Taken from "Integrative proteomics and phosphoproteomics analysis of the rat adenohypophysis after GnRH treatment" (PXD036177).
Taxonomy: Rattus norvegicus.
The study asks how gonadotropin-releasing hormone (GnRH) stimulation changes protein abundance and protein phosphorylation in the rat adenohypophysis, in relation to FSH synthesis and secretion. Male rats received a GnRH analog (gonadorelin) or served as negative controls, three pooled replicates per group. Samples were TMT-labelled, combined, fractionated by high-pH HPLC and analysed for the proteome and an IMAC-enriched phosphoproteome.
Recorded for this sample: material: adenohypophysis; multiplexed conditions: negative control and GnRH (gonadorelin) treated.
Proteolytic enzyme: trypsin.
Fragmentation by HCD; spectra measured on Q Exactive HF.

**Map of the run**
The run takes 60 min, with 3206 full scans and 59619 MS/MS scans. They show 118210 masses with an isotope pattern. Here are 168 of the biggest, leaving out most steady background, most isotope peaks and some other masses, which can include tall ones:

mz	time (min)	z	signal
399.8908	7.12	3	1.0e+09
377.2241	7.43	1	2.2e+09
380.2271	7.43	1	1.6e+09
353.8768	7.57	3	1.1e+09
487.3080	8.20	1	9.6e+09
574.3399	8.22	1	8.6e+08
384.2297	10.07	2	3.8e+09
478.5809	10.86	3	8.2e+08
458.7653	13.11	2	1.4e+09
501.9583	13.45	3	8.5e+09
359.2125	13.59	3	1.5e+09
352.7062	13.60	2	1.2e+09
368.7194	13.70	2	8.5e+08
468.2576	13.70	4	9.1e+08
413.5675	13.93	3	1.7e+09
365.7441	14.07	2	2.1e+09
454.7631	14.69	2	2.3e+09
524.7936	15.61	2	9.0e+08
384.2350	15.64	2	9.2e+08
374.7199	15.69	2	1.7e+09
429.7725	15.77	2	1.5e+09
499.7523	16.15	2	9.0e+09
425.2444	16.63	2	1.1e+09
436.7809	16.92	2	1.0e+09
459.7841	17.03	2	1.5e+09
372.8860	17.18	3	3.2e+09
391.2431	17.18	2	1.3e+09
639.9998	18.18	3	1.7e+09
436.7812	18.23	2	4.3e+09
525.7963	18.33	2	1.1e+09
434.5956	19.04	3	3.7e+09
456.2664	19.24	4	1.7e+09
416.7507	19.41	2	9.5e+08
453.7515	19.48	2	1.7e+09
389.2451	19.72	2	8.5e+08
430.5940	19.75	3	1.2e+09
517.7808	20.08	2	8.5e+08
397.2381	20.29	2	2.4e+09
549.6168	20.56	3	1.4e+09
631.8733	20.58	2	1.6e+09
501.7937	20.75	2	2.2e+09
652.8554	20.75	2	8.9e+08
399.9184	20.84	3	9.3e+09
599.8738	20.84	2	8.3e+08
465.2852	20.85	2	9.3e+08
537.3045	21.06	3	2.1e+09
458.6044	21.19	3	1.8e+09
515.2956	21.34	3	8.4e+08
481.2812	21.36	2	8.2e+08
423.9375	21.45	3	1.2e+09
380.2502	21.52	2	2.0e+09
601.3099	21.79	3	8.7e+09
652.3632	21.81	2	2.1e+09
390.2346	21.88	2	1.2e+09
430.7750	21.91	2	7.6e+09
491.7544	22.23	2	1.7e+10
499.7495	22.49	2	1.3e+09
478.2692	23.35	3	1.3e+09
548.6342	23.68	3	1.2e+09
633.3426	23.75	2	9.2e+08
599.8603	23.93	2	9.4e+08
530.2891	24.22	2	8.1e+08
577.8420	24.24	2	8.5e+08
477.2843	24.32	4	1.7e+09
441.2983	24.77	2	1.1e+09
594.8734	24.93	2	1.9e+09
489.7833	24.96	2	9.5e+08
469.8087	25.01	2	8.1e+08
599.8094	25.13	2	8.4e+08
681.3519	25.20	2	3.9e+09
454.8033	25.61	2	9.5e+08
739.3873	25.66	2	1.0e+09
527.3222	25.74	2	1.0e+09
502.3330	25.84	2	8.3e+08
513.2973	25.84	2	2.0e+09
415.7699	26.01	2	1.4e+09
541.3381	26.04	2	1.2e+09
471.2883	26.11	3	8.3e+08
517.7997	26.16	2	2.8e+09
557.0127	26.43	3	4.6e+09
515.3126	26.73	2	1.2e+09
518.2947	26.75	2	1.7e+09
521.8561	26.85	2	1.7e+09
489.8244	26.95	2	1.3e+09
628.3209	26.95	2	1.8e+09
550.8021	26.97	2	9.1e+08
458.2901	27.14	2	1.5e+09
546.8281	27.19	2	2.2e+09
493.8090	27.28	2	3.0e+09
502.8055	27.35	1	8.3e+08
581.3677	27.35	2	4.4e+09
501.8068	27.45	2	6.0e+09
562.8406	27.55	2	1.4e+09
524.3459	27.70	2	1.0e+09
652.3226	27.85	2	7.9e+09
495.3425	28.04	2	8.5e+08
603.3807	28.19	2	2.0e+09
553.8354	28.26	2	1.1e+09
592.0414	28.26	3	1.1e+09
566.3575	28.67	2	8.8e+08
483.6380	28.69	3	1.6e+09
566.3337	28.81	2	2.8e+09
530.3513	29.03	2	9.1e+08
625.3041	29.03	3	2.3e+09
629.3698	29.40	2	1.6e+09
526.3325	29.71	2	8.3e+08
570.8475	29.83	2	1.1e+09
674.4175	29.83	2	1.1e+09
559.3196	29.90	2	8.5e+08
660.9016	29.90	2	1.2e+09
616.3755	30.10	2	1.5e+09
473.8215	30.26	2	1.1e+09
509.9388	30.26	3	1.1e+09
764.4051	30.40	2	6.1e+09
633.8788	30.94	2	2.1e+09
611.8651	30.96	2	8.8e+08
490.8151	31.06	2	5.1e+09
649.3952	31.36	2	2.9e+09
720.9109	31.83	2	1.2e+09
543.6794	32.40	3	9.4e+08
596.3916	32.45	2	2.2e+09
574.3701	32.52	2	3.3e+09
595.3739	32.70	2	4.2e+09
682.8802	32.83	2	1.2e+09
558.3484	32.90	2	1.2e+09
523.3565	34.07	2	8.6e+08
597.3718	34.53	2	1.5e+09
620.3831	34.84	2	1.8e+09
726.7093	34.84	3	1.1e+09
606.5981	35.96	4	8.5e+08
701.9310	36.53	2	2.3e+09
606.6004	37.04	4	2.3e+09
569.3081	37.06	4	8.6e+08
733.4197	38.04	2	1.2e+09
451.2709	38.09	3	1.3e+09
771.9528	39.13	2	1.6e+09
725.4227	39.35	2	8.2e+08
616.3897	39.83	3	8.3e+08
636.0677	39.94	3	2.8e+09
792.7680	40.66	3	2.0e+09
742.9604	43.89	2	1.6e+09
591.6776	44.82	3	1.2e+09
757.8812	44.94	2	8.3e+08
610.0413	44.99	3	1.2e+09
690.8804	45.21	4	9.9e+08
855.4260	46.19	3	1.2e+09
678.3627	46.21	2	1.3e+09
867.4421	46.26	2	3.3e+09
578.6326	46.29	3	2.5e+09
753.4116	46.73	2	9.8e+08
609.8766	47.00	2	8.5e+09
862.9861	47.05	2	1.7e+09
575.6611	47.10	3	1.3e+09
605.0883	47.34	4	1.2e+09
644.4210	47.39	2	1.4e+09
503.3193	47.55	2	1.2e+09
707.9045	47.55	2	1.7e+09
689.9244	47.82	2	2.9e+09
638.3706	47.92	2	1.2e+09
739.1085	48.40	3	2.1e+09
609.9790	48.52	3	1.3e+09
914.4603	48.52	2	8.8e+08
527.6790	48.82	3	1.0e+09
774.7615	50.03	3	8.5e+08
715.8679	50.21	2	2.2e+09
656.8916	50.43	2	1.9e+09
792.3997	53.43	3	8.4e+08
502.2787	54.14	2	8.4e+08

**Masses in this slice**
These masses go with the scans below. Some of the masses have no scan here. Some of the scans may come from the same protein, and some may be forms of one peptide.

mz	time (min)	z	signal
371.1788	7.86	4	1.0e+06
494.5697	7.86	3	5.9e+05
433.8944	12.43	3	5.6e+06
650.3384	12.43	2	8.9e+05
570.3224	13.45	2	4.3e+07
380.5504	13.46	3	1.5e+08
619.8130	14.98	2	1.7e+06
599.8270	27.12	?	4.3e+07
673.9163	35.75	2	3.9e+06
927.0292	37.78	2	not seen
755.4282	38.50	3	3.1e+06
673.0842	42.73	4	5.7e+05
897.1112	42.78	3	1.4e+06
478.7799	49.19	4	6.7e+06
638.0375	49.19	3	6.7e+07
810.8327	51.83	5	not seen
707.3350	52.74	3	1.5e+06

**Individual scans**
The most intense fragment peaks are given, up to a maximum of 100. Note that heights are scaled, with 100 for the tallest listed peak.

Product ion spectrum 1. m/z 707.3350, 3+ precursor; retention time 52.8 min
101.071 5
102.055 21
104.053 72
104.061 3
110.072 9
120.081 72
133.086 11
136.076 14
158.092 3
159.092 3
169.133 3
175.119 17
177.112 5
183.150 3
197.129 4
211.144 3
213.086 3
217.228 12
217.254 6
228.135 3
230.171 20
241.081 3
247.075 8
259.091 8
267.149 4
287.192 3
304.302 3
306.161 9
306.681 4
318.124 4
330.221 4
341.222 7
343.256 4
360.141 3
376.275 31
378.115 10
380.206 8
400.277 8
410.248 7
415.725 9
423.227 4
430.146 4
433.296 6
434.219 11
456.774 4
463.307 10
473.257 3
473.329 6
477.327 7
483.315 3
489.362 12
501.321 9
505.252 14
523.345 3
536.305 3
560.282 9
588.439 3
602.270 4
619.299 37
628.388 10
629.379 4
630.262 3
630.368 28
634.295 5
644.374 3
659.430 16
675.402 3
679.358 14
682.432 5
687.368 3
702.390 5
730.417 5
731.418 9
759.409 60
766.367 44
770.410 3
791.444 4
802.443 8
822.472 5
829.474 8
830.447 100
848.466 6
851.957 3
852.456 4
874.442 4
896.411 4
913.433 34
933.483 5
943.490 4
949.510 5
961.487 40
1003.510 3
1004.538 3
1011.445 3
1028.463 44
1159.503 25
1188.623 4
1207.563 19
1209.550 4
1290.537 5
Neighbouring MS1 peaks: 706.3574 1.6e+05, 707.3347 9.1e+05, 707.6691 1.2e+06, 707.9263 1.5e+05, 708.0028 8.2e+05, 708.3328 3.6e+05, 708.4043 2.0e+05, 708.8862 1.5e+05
Marked peaks:
* 175.119 = y1 +R
* 306.161 = y2 +M
* 434.219 = y3 +Q
* 505.252 = y4 +A
* 619.299 = y5 +N
* 766.367 = y6 +F
* 913.433 = y7 +F
* 1028.463 = y8 +D
* 1159.503 = y9 +M
* 1290.537 = y10 +M
* 287.192 = b1 +(+229.16)-G
* 400.277 = b2 +I
* 501.321 = b3 +T
* 630.368 = b4 +E
* 759.409 = b5 +E
* 830.447 = b6 +A
* 961.487 = b7 +M
* 1207.563 = b9 +MD
* 158.092 = y1-NH3
* 602.270 = y5-NH3
* 896.411 = y7-NH3
* 1011.445 = y8-NH3
* 483.315 = b3-H2O
* 473.329 = a3
* 731.418 = a5
* 241.081 = internal EE-H2O
* 247.075 = internal MD
* 259.091 = internal EE
* 360.141 = internal TEE
* 378.115 = internal MMD
* 101.071 = imm. Q
* 102.055 = imm. E
* 104.053 = imm. M
* 120.081 = imm. F
* 230.171 = tag ion
Sequence: (+229.16)-GITEEAMMDFFNAQMR
Confidence in the match: confident, 99%
Alternative assignments: none

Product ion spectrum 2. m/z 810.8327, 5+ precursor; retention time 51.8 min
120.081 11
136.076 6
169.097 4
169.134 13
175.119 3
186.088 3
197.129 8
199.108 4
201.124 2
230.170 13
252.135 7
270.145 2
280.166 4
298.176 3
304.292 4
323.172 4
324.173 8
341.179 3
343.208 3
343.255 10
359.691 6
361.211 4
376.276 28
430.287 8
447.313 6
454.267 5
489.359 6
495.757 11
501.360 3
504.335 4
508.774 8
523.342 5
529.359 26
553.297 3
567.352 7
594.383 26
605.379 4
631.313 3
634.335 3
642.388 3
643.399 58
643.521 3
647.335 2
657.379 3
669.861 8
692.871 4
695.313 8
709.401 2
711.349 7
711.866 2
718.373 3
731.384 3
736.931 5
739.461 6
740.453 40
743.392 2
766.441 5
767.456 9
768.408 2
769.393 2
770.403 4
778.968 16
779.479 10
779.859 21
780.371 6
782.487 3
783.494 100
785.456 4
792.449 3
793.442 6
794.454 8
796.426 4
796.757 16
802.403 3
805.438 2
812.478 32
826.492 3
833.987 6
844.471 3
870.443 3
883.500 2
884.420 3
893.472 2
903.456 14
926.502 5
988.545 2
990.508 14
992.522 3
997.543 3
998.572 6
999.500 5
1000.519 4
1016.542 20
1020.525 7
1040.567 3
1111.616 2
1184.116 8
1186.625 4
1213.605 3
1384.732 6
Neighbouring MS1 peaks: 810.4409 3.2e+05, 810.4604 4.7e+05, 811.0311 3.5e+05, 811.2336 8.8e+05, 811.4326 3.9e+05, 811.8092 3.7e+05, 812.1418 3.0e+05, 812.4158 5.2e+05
Marked peaks:
* 175.119 = y1 +R
* 695.313 = y6
* 990.508 = y9 +PVV
* 495.757 = y9^2+
* 1186.625 = y11 +PV
* 1384.732 = y13 +PT
* 692.871 = y13^2+
* 743.392 = y14^2+ +T
* 647.335 = b4
* 718.373 = b5 +A
* 903.456 = b7 +GQ
* 1016.542 = b8 +I
* 631.313 = y6-CH4SO
* 926.502 = y9-CH4SO
* 999.500 = b8-NH3
* 988.545 = a8
* 230.170 = tag ion
Sequence: (+229.16)-AM(+15.99)QAAGQIPATALLPTMTPDGLAVTPTPVPVVGSQM(+15.99)TR
Confidence in the match: fairly confident, 90%
Alternative assignments: none

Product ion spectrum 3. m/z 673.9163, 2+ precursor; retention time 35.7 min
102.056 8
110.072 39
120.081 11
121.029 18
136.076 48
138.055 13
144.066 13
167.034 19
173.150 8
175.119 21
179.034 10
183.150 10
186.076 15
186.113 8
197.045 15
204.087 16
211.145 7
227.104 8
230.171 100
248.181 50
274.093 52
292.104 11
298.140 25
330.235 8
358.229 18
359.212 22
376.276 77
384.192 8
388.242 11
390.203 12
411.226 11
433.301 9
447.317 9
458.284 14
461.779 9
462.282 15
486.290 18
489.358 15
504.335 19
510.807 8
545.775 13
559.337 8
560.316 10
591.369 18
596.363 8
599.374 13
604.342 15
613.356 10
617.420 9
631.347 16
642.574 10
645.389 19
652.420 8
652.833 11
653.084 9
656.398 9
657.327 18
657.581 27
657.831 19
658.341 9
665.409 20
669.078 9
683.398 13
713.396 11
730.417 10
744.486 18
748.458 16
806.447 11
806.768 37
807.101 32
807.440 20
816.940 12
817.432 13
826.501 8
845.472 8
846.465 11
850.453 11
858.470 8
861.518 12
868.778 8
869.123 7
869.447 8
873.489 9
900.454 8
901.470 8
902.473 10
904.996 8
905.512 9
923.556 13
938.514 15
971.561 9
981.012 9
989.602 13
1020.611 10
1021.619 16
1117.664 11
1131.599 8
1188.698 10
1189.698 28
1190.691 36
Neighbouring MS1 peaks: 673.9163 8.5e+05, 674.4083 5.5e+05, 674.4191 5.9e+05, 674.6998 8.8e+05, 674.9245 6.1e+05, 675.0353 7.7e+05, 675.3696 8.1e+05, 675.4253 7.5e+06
Marked peaks:
* 376.276 = y1 +K(+229.16)
* 489.358 = y2 +L
* 617.420 = y3 +Q
* 748.458 = y4 +M
* 989.602 = y6 +QI
* 358.229 = b1 +(+229.16)-Q
* 486.290 = b2 +Q
* 599.374 = b3 +I
* 730.417 = b4 +M
* 858.470 = b5 +Q
* 971.561 = b6 +L
* 713.396 = b4-NH3
* 330.235 = a1
* 665.409 = precursor-NH3^2+
* 230.171 = tag ion
Sequence: (+229.16)-QQIMQLK(+229.16)
Confidence in the match: fairly confident, 95%
Alternative assignments: none

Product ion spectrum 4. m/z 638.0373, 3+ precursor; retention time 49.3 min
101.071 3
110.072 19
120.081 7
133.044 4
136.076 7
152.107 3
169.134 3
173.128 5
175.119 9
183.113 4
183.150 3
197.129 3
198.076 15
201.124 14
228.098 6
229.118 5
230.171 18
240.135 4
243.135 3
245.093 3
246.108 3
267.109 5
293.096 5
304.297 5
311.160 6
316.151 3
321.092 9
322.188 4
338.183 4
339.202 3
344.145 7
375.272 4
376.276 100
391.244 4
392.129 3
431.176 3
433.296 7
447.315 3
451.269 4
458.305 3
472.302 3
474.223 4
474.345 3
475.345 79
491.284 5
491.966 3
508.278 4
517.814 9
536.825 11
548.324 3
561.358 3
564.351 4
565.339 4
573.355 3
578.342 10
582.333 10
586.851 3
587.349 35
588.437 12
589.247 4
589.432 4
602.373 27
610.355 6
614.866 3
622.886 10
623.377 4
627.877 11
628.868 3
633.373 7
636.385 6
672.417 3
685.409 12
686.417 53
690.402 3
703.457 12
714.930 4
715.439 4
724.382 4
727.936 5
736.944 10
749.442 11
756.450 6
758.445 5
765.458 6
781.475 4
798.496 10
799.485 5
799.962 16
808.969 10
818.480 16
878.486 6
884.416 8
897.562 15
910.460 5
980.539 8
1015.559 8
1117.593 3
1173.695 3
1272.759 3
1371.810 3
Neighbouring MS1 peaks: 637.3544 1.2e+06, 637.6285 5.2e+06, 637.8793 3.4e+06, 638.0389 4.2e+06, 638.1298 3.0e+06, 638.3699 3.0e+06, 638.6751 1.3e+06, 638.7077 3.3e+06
Marked peaks:
* 376.276 = y1 +K(+229.16)
* 602.373 = y3 +PE
* 749.442 = y4 +F
* 878.486 = y5 +E
* 508.278 = y6^2+ +H
* 685.409 = b4
* 798.496 = b5 +L
* 897.562 = b6 +V
* 517.814 = b7^2+ +H
* 582.333 = b8^2+ +E
* 781.475 = b5-NH3
* 110.072 = imm. H
* 120.081 = imm. F
* 230.171 = tag ion
Sequence: (+229.16)-NILDLVHEFPEK(+229.16)
Confidence in the match: confident, 99%
Alternative assignments: none
Probable co-eluting peptide: (+229.16)-K(+229.16)ENIETVVTGSLDDLVK(+229.16)/4 at m/z 637.63, with y2 475.345, y4 703.457, y5 818.480, b6 1173.695, b7 1272.759

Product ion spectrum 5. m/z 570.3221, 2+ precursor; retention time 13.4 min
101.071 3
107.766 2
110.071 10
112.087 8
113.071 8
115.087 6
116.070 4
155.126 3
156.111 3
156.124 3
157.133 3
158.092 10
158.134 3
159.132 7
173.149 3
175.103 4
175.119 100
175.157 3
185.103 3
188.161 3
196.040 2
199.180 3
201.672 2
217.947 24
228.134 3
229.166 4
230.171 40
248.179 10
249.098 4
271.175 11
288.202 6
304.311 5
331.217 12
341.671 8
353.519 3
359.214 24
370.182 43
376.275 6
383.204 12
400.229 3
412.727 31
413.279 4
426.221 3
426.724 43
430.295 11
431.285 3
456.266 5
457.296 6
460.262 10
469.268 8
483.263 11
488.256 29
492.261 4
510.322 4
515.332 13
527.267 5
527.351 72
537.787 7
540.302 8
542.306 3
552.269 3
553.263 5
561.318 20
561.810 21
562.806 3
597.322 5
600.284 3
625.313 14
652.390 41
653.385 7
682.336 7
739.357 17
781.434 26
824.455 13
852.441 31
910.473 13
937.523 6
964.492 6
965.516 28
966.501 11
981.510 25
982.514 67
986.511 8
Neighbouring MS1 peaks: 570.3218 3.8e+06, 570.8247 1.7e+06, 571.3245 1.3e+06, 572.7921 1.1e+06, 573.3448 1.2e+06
Marked peaks:
* 175.119 = y1 +R
* 288.202 = y2 +I
* 515.332 = y5 +GGL
* 652.390 = y6 +H
* 781.434 = y7 +E
* 359.214 = b1 +(+229.16)-E
* 488.256 = b2 +E
* 625.313 = b3 +H
* 682.336 = b4 +G
* 341.671 = b4^2+
* 739.357 = b5 +G
* 370.182 = b5^2+
* 852.441 = b6 +L
* 426.724 = b6^2+
* 965.516 = b7 +I
* 483.263 = b7^2+
* 158.092 = y1-NH3
* 271.175 = y2-NH3
* 331.217 = a1
* 460.262 = a2
* 597.322 = a3
* 561.318 = precursor-H2O^2+
* 561.810 = precursor-NH3^2+
* 228.134 = internal GGL
* 110.071 = imm. H
* 112.087 = imm. R-NH3
* 230.171 = tag ion
Sequence: (+229.16)-EEHGGLIR
Confidence in the match: confident, 99%
Alternative assignments: none

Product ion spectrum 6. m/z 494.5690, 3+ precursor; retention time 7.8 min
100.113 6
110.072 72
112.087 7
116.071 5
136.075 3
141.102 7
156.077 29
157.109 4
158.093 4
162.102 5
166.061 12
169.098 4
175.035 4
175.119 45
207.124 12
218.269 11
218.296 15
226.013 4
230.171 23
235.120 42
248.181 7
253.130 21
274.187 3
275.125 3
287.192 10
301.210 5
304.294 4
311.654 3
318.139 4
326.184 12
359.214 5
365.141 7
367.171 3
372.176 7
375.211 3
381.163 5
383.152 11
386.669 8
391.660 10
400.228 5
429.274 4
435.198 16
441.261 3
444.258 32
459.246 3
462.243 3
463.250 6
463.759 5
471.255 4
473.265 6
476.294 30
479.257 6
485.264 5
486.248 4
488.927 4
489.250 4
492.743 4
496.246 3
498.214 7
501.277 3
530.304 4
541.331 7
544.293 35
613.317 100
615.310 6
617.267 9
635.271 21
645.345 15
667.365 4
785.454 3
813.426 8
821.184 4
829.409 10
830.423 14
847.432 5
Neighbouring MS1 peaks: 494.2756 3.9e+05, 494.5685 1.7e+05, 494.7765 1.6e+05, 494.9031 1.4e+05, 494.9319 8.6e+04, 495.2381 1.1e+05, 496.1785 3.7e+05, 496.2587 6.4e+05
Marked peaks:
* 156.077 = y1 +H
* 253.130 = y2 +P
* 367.171 = y3 +N
* 498.214 = y4 +M
* 635.271 = y5 +H
* 318.139 = y5^2+
* 386.669 = y6^2+ +H
* 435.198 = y7^2+ +P
* 287.192 = b1 +(+229.16)-G
* 441.261 = b3 +PG
* 613.317 = b5 +GD
* 847.432 = b7 +PH
* 492.743 = b8^2+ +H
* 235.120 = y2-H2O
* 829.409 = b7-H2O
* 372.176 = internal PHH
* 383.152 = internal HMN
* 110.072 = imm. H
* 230.171 = tag ion
Sequence: (+229.16)-GPGGDPHHMNPH
Confidence in the match: confident, 99%
Alternative assignments: none

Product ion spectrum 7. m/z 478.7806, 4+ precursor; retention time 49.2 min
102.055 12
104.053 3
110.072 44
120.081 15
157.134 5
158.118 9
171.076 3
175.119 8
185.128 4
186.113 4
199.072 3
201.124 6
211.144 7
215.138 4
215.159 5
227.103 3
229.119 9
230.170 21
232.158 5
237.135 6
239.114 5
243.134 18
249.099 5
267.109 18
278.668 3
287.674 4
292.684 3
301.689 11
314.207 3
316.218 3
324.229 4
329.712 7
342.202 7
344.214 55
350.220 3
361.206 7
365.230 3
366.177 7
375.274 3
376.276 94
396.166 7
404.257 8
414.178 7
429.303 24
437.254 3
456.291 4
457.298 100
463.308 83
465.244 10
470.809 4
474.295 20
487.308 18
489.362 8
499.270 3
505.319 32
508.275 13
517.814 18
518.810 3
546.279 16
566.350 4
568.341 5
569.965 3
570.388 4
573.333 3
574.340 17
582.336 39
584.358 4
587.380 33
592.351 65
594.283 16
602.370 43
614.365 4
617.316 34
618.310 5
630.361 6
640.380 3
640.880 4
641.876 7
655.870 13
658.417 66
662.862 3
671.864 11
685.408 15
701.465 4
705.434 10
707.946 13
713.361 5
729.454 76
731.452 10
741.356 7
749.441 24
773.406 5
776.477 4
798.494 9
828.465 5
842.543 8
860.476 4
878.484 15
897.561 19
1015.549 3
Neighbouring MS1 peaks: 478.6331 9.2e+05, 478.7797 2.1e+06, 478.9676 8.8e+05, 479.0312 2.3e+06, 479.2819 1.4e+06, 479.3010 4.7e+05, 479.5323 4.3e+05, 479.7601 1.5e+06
The same neutral mass as scan 4, in a different charge state and at about the same time. The peaks in common include that scan's b6, b7^2+, b8^2+, y1, y3, y4, y5 and y6^2+.
Marked peaks:
* 376.276 = y1 +K(+229.16)
* 505.319 = y2 +E
* 602.370 = y3 +P
* 301.689 = y3^2+
* 749.441 = y4 +F
* 878.484 = y5 +E
* 1015.549 = y6 +H
* 508.275 = y6^2+
* 671.864 = y9^2+ +DLV
* 344.214 = b1 +(+229.16)-N
* 457.298 = b2 +I
* 685.408 = b4 +LD
* 798.494 = b5 +L
* 897.561 = b6 +V
* 517.814 = b7^2+ +H
* 582.336 = b8^2+ +E
* 655.870 = b9^2+ +F
* 487.308 = y2-H2O
* 584.358 = y3-H2O
* 292.684 = y3-H2O^2+
* 860.476 = y5-H2O
* 499.270 = y6-H2O^2+
* 662.862 = y9-H2O^2+
* 573.333 = b8-H2O^2+
* 316.218 = a1
* 429.303 = a2
* 201.124 = internal LD-CO
* 227.103 = internal PE
* 229.119 = internal LD
* 237.135 = internal VH
* 239.114 = internal HE-CO
* 249.099 = internal HE-H2O
* 267.109 = internal HE
* 342.202 = internal ILD
* 350.220 = internal LVH
* 366.177 = internal VHE
* 396.166 = internal HEF-H2O
* 414.178 = internal HEF
* 465.244 = internal DLVH
* 102.055 = imm. E
* 110.072 = imm. H
* 120.081 = imm. F
* 230.170 = tag ion
Sequence: (+229.16)-NILDLVHEFPEK(+229.16)
Confidence in the match: confident, 99%
Alternative assignments: none

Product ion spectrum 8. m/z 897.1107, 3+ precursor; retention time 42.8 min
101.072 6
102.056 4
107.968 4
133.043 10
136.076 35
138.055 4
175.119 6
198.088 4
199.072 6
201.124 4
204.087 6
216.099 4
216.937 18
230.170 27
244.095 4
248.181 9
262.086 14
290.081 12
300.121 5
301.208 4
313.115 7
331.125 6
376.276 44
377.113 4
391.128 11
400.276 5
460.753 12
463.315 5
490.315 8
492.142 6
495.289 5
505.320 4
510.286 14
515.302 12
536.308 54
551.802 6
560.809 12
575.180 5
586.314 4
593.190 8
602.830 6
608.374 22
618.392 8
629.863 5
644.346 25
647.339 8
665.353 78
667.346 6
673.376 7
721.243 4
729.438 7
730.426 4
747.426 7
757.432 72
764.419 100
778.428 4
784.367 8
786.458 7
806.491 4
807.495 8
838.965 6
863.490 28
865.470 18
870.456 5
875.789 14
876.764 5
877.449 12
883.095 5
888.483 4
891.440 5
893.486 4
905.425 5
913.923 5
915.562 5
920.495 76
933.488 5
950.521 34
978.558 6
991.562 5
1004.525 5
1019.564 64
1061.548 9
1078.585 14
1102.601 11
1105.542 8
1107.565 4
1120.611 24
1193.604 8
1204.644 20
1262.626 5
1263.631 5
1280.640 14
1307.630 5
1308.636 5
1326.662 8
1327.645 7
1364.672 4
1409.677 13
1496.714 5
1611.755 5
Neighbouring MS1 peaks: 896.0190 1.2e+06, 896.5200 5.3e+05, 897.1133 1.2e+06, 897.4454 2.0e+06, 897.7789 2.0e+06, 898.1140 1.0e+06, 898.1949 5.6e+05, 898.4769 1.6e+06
Marked peaks:
* 376.276 = y1 +K(+229.16)
* 536.308 = y2 +C(+57.02)
* 665.353 = y3 +E
* 764.419 = y4 +V
* 863.490 = y5 +V
* 950.521 = y6 +S
* 1078.585 = y7 +Q
* 1193.604 = y8 +D
* 301.208 = b1 +(+229.16)-A
* 400.276 = b2 +V
* 515.302 = b3 +D
* 644.346 = b4 +E
* 757.432 = b5 +I
* 920.495 = b6 +Y
* 1019.564 = b7 +V
* 1120.611 = b8 +T
* 1280.640 = b9 +C(+57.02)
* 1409.677 = b10 +E
* 1496.714 = b11 +S
* 1611.755 = b12 +D
* 647.339 = y3-H2O
* 933.488 = y6-NH3
* 1061.548 = y7-NH3
* 1102.601 = b8-H2O
* 1262.626 = b9-H2O
* 729.438 = a5
* 991.562 = a7
* 891.440 = precursor-NH3^3+
* 198.088 = internal QS-H2O
* 201.124 = internal VT
* 216.099 = internal QS
* 244.095 = internal DQ
* 262.086 = internal TC(+57.02)
* 290.081 = internal C(+57.02)E
* 313.115 = internal SDQ-H2O
* 331.125 = internal SDQ
* 377.113 = internal C(+57.02)ES
* 391.128 = internal TC(+57.02)E
* 492.142 = internal C(+57.02)ESD
* 101.072 = imm. Q
* 102.056 = imm. E
* 133.043 = imm. C(cam)
* 136.076 = imm. Y
* 230.170 = tag ion
* 1263.631 = b9-H2O isotope
Sequence: (+229.16)-AVDEIYVTC(+57.02)ESDQSVVEC(+57.02)K(+229.16)
Confidence in the match: confident, 99%
Alternative assignments: none

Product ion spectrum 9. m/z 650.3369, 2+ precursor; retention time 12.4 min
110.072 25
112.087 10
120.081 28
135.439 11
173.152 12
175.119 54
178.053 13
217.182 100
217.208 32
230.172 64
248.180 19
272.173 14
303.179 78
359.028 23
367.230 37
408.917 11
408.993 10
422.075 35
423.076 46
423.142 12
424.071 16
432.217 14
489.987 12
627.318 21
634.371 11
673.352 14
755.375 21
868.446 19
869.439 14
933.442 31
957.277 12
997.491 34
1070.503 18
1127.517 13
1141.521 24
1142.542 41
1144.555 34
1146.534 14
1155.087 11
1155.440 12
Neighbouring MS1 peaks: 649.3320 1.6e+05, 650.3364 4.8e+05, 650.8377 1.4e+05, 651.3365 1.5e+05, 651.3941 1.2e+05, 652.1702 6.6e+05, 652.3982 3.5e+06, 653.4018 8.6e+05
Marked peaks:
* 175.119 = y1 +R
* 303.179 = y2 +Q
* 432.217 = y3 +E
* 673.352 = y5 +QI
* 933.442 = y7 +ME
* 367.230 = b1 +(+229.16)-H
* 627.318 = b3 +ME
* 755.375 = b4 +Q
* 868.446 = b5 +I
* 997.491 = b6 +E
* 110.072 = imm. H
* 112.087 = imm. R-NH3
* 230.172 = tag ion
Sequence: (+229.16)-HMEQIEQR
Confidence in the match: confident, 99%
Alternative assignments: none

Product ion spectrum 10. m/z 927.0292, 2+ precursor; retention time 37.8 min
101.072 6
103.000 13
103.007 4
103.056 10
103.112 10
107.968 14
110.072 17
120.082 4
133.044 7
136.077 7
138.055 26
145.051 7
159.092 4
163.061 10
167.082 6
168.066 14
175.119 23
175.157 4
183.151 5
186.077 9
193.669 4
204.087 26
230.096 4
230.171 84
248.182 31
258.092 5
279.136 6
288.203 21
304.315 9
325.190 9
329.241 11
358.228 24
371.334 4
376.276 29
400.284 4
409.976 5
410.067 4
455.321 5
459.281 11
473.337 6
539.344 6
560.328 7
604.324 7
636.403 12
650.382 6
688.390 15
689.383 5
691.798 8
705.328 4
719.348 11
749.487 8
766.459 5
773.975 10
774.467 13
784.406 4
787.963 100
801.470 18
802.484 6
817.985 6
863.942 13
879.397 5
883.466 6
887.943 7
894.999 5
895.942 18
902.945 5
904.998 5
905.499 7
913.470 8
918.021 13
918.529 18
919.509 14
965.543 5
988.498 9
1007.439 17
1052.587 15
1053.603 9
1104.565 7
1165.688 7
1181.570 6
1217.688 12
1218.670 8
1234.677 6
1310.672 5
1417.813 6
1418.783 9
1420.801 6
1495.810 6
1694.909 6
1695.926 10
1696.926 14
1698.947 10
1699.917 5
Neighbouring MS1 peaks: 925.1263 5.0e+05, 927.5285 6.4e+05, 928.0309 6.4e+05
Marked peaks:
* 279.136 = y2 +PY
* 636.403 = y3 +K(+229.16)
* 749.487 = y4 +L
* 965.543 = y6 +SE
* 1052.587 = y7 +S
* 1165.688 = y8 +I
* 1495.810 = y11 +TTQ
* 358.228 = b1 +(+229.16)-Q
* 459.281 = b2 +T
* 560.328 = b3 +T
* 688.390 = b4 +Q
* 801.470 = b5 +I
* 1104.565 = b8 +SSE
* 1217.688 = b9 +L
* 787.963 = b10^2+ +K(+229.16)
* 689.383 = y10-NH3^2+
* 918.021 = precursor-H2O^2+
* 918.529 = precursor-NH3^2+
* 101.072 = imm. Q
* 136.077 = imm. Y
* 230.171 = tag ion
Sequence: (+229.16)-QTTQISSELK(+229.16)PY
Confidence in the match: confident, 99%
Alternative assignments: none

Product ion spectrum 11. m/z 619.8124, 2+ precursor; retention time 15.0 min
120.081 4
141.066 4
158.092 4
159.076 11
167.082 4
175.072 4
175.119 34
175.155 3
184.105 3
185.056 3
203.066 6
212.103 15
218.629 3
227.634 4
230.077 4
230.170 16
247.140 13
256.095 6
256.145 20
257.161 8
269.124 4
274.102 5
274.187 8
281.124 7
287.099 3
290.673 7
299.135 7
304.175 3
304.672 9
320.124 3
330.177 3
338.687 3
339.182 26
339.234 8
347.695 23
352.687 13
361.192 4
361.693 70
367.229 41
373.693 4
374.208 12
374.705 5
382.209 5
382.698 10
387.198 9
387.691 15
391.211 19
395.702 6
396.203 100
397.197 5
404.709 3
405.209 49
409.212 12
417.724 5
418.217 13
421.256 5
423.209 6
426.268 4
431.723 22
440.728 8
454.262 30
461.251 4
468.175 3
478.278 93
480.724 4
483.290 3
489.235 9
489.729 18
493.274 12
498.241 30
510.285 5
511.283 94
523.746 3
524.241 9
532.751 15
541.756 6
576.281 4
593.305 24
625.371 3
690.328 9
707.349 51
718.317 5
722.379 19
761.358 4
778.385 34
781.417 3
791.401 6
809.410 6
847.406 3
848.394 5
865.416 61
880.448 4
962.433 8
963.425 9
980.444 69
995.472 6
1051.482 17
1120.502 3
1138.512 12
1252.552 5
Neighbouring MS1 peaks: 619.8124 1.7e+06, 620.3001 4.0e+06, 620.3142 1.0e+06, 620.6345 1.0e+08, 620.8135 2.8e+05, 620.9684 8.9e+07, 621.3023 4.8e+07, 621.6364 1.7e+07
Marked peaks: no assignments
Sequence: no reliable match
Seems to contain ions of: (+229.16)-HSGPNSADSANDGFVR/3 at m/z 620.63, with y1 175.119, y2 274.187, y3 421.256, b2 454.262, y4 478.278, b3 511.283, y5 593.305, y6 707.349, b5 722.379, y7 778.385, b6 809.410, y8 865.416, b7 880.448, y9 980.444, b8 995.472, y10 1051.482, y11 1138.512, y12 1252.552

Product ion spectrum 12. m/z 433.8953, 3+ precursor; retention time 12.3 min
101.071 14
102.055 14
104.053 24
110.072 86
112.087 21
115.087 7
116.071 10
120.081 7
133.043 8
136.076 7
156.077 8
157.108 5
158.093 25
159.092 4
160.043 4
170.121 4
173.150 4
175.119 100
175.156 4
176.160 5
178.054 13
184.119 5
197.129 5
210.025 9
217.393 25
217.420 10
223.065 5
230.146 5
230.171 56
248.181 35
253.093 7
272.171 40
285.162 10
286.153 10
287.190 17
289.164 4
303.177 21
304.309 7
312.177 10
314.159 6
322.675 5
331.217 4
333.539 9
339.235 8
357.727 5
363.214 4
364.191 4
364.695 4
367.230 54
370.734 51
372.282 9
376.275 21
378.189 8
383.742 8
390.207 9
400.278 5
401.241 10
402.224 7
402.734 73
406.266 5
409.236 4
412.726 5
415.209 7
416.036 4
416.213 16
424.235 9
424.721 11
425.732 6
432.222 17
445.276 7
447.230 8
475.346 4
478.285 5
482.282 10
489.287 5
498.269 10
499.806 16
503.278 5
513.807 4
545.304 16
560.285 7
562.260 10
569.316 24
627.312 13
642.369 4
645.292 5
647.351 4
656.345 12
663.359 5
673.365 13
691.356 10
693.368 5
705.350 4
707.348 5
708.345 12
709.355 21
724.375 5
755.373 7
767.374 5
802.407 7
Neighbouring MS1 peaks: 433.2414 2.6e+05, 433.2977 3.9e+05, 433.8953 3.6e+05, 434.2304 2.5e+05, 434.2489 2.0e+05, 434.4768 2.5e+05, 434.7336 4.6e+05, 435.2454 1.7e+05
The same neutral mass as scan 9, at another charge and at about the same time. Recurring here: scan 9's b1, b3, b4, y1, y2, y3 and y5.
Marked peaks:
* 175.119 = y1 +R
* 303.177 = y2 +Q
* 432.222 = y3 +E
* 545.304 = y4 +I
* 673.365 = y5 +Q
* 802.407 = y6 +E
* 367.230 = b1 +(+229.16)-H
* 184.119 = b1^2+
* 498.269 = b2 +M
* 627.312 = b3 +E
* 314.159 = b3^2+
* 755.373 = b4 +Q
* 378.189 = b4^2+
* 157.108 = y1-H2O
* 158.093 = y1-NH3
* 286.153 = y2-NH3
* 656.345 = y5-NH3
* 425.732 = b5-H2O^2+
* 339.235 = a1
* 101.071 = imm. Q
* 102.055 = imm. E
* 104.053 = imm. M
* 110.072 = imm. H
* 112.087 = imm. R-NH3
* 230.171 = tag ion
Sequence: (+229.16)-HMEQIEQR
Confidence in the match: confident, 99%
Alternative assignments: none

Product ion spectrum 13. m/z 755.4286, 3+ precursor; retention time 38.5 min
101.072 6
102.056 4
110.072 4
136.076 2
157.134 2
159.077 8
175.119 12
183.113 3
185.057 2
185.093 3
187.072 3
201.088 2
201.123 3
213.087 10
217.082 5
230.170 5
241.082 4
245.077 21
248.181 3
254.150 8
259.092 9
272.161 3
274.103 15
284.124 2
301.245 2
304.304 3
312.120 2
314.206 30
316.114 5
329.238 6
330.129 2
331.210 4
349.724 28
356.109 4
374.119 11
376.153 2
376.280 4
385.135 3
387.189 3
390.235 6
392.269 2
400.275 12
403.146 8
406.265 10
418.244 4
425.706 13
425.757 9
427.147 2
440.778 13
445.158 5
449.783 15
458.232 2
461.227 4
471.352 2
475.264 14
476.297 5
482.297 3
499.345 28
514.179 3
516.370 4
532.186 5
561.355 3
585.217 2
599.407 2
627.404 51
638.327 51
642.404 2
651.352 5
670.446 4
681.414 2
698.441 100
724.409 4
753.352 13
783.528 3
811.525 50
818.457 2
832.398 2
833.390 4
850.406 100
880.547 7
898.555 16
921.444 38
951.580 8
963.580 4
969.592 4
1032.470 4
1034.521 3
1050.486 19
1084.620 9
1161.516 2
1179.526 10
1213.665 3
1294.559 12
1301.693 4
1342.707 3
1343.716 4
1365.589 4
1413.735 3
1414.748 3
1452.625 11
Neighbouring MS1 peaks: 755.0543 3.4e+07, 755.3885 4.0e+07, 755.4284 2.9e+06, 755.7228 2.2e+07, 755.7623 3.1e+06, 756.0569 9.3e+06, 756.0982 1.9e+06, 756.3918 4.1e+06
Marked peaks:
* 376.280 = y1 +K(+229.16)
* 561.355 = y3 +GQ
* 818.457 = y5 +QE
* 1034.521 = y7 +SE
* 1301.693 = y10 +PGL
* 651.352 = y10^2+
* 642.404 = b4
* 390.235 = b5^2+ +H
* 425.757 = b6^2+ +A
* 963.580 = b7 +L
* 482.297 = b7^2+
* 400.275 = a2
* 101.072 = imm. Q
* 102.056 = imm. E
* 110.072 = imm. H
* 230.170 = tag ion
Sequence: (+229.16)-TPLTHALPGLSEQEGQK(+229.16)
Confidence in the match: fairly confident, 85%
Alternative assignments: none
Probable co-eluting peptide: (+229.16)-VAVQAISADEEAPDYGSGVR/3 at m/z 755.05, with y1 175.119, y3 331.210, y4 418.244, y5 475.264, b3 499.345, b4 627.404, y6 638.327, b5 698.441, y7 753.352, b6 811.525, y8 850.406, b7 898.555, y9 921.444, b8 969.592, y10 1050.486, b9 1084.620, y11 1179.526, b10 1213.665, y12 1294.559, b11 1342.707, y13 1365.589, b12 1413.735, y14 1452.625

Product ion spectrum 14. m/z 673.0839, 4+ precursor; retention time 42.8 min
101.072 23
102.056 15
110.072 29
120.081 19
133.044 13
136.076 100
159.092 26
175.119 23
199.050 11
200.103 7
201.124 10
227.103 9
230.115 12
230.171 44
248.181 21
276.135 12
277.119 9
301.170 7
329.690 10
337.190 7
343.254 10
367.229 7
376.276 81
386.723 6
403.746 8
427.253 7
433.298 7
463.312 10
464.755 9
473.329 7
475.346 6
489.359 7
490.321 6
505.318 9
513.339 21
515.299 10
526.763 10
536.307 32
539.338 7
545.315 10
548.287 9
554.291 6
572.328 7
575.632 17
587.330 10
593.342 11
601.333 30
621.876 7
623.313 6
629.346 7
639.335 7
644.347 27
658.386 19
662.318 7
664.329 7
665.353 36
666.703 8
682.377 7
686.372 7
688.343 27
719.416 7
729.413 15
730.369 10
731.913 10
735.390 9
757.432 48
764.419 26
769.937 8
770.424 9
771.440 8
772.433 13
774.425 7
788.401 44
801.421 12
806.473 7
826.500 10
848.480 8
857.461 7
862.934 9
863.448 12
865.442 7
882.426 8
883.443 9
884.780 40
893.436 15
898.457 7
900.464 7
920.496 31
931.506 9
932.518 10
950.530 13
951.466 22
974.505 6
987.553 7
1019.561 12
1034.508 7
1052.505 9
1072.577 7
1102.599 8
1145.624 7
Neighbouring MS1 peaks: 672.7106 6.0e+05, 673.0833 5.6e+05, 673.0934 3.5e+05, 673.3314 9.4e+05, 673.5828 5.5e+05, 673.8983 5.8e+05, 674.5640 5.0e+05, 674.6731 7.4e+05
The same neutral mass as scan 8, in a different charge state and at about the same time. Recurring here: that scan's b5, b6, b7, y1, y2, y3, y4 and y6.
Marked peaks:
* 376.276 = y1 +K(+229.16)
* 536.307 = y2 +C(+57.02)
* 665.353 = y3 +E
* 764.419 = y4 +V
* 950.530 = y6 +SV
* 515.299 = b3 +(+229.16)-AVD
* 644.347 = b4 +E
* 757.432 = b5 +I
* 920.496 = b6 +Y
* 1019.561 = b7 +V
* 932.518 = y6-H2O
* 1102.599 = b8-H2O
* 101.072 = imm. Q
* 102.056 = imm. E
* 133.044 = imm. C(cam)
* 136.076 = imm. Y
* 230.171 = tag ion
Sequence: (+229.16)-AVDEIYVTC(+57.02)ESDQSVVEC(+57.02)K(+229.16)
Confidence in the match: confident, 99%
Alternative assignments: none

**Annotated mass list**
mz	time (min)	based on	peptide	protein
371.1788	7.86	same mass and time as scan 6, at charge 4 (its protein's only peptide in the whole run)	(+229.16)-GPGGDPHHMNPH	Tcf20 (rests on one peptide)
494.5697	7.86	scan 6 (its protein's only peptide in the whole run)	(+229.16)-GPGGDPHHMNPH	Tcf20 (rests on one peptide)
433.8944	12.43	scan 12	(+229.16)-HMEQIEQR	Scaper
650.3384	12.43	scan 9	(+229.16)-HMEQIEQR	Scaper
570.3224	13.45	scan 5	(+229.16)-EEHGGLIR	U2af2
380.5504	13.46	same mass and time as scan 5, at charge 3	(+229.16)-EEHGGLIR	U2af2
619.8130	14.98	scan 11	unlabelled	-
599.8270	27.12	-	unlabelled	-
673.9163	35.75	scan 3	(+229.16)-QQIMQLK(+229.16)	Gpc1
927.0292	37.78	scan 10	(+229.16)-QTTQISSELK(+229.16)PY	Oxnad1
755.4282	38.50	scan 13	(+229.16)-TPLTHALPGLSEQEGQK(+229.16)	Gpc1
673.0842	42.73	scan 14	(+229.16)-AVDEIYVTC(+57.02)ESDQSVVEC(+57.02)K(+229.16)	Scaper
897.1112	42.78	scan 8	(+229.16)-AVDEIYVTC(+57.02)ESDQSVVEC(+57.02)K(+229.16)	Scaper
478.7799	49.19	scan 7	(+229.16)-NILDLVHEFPEK(+229.16)	Oxnad1
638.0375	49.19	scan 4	(+229.16)-NILDLVHEFPEK(+229.16)	Oxnad1
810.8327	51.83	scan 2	(+229.16)-AM(+15.99)QAAGQIPATALLPTMTPDGLAVTPTPVPVVGSQM(+15.99)TR	U2af2
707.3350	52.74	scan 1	(+229.16)-GITEEAMMDFFNAQMR	U2af2

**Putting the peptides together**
- Scans 1, 2 and 5: 3 peptides of Splicing factor U2AF subunit (U2af2, F2Z3T9). These scans cover residues 71-78, 109-146 and 159-174 of its 475 residues.
- Scans 3 and 13: 2 peptides of Glypican-1 (Gpc1, A0ABK0L6Z9). These scans cover residues 455-461 and 512-528 of its 567 residues.
- Scans 4, 7 and 10: 2 peptides of Oxidoreductase NAD-binding domain-containing protein 1 (Oxnad1, A6KFX2). These scans cover residues 249-260 and 270-281 of its 334 residues.
- Scans 8, 9, 12 and 14: 2 peptides of S-phase cyclin A-associated protein in the ER (Scaper, A0ABK0M1U7). These scans cover residues 108-126 and 750-757 of its 1392 residues.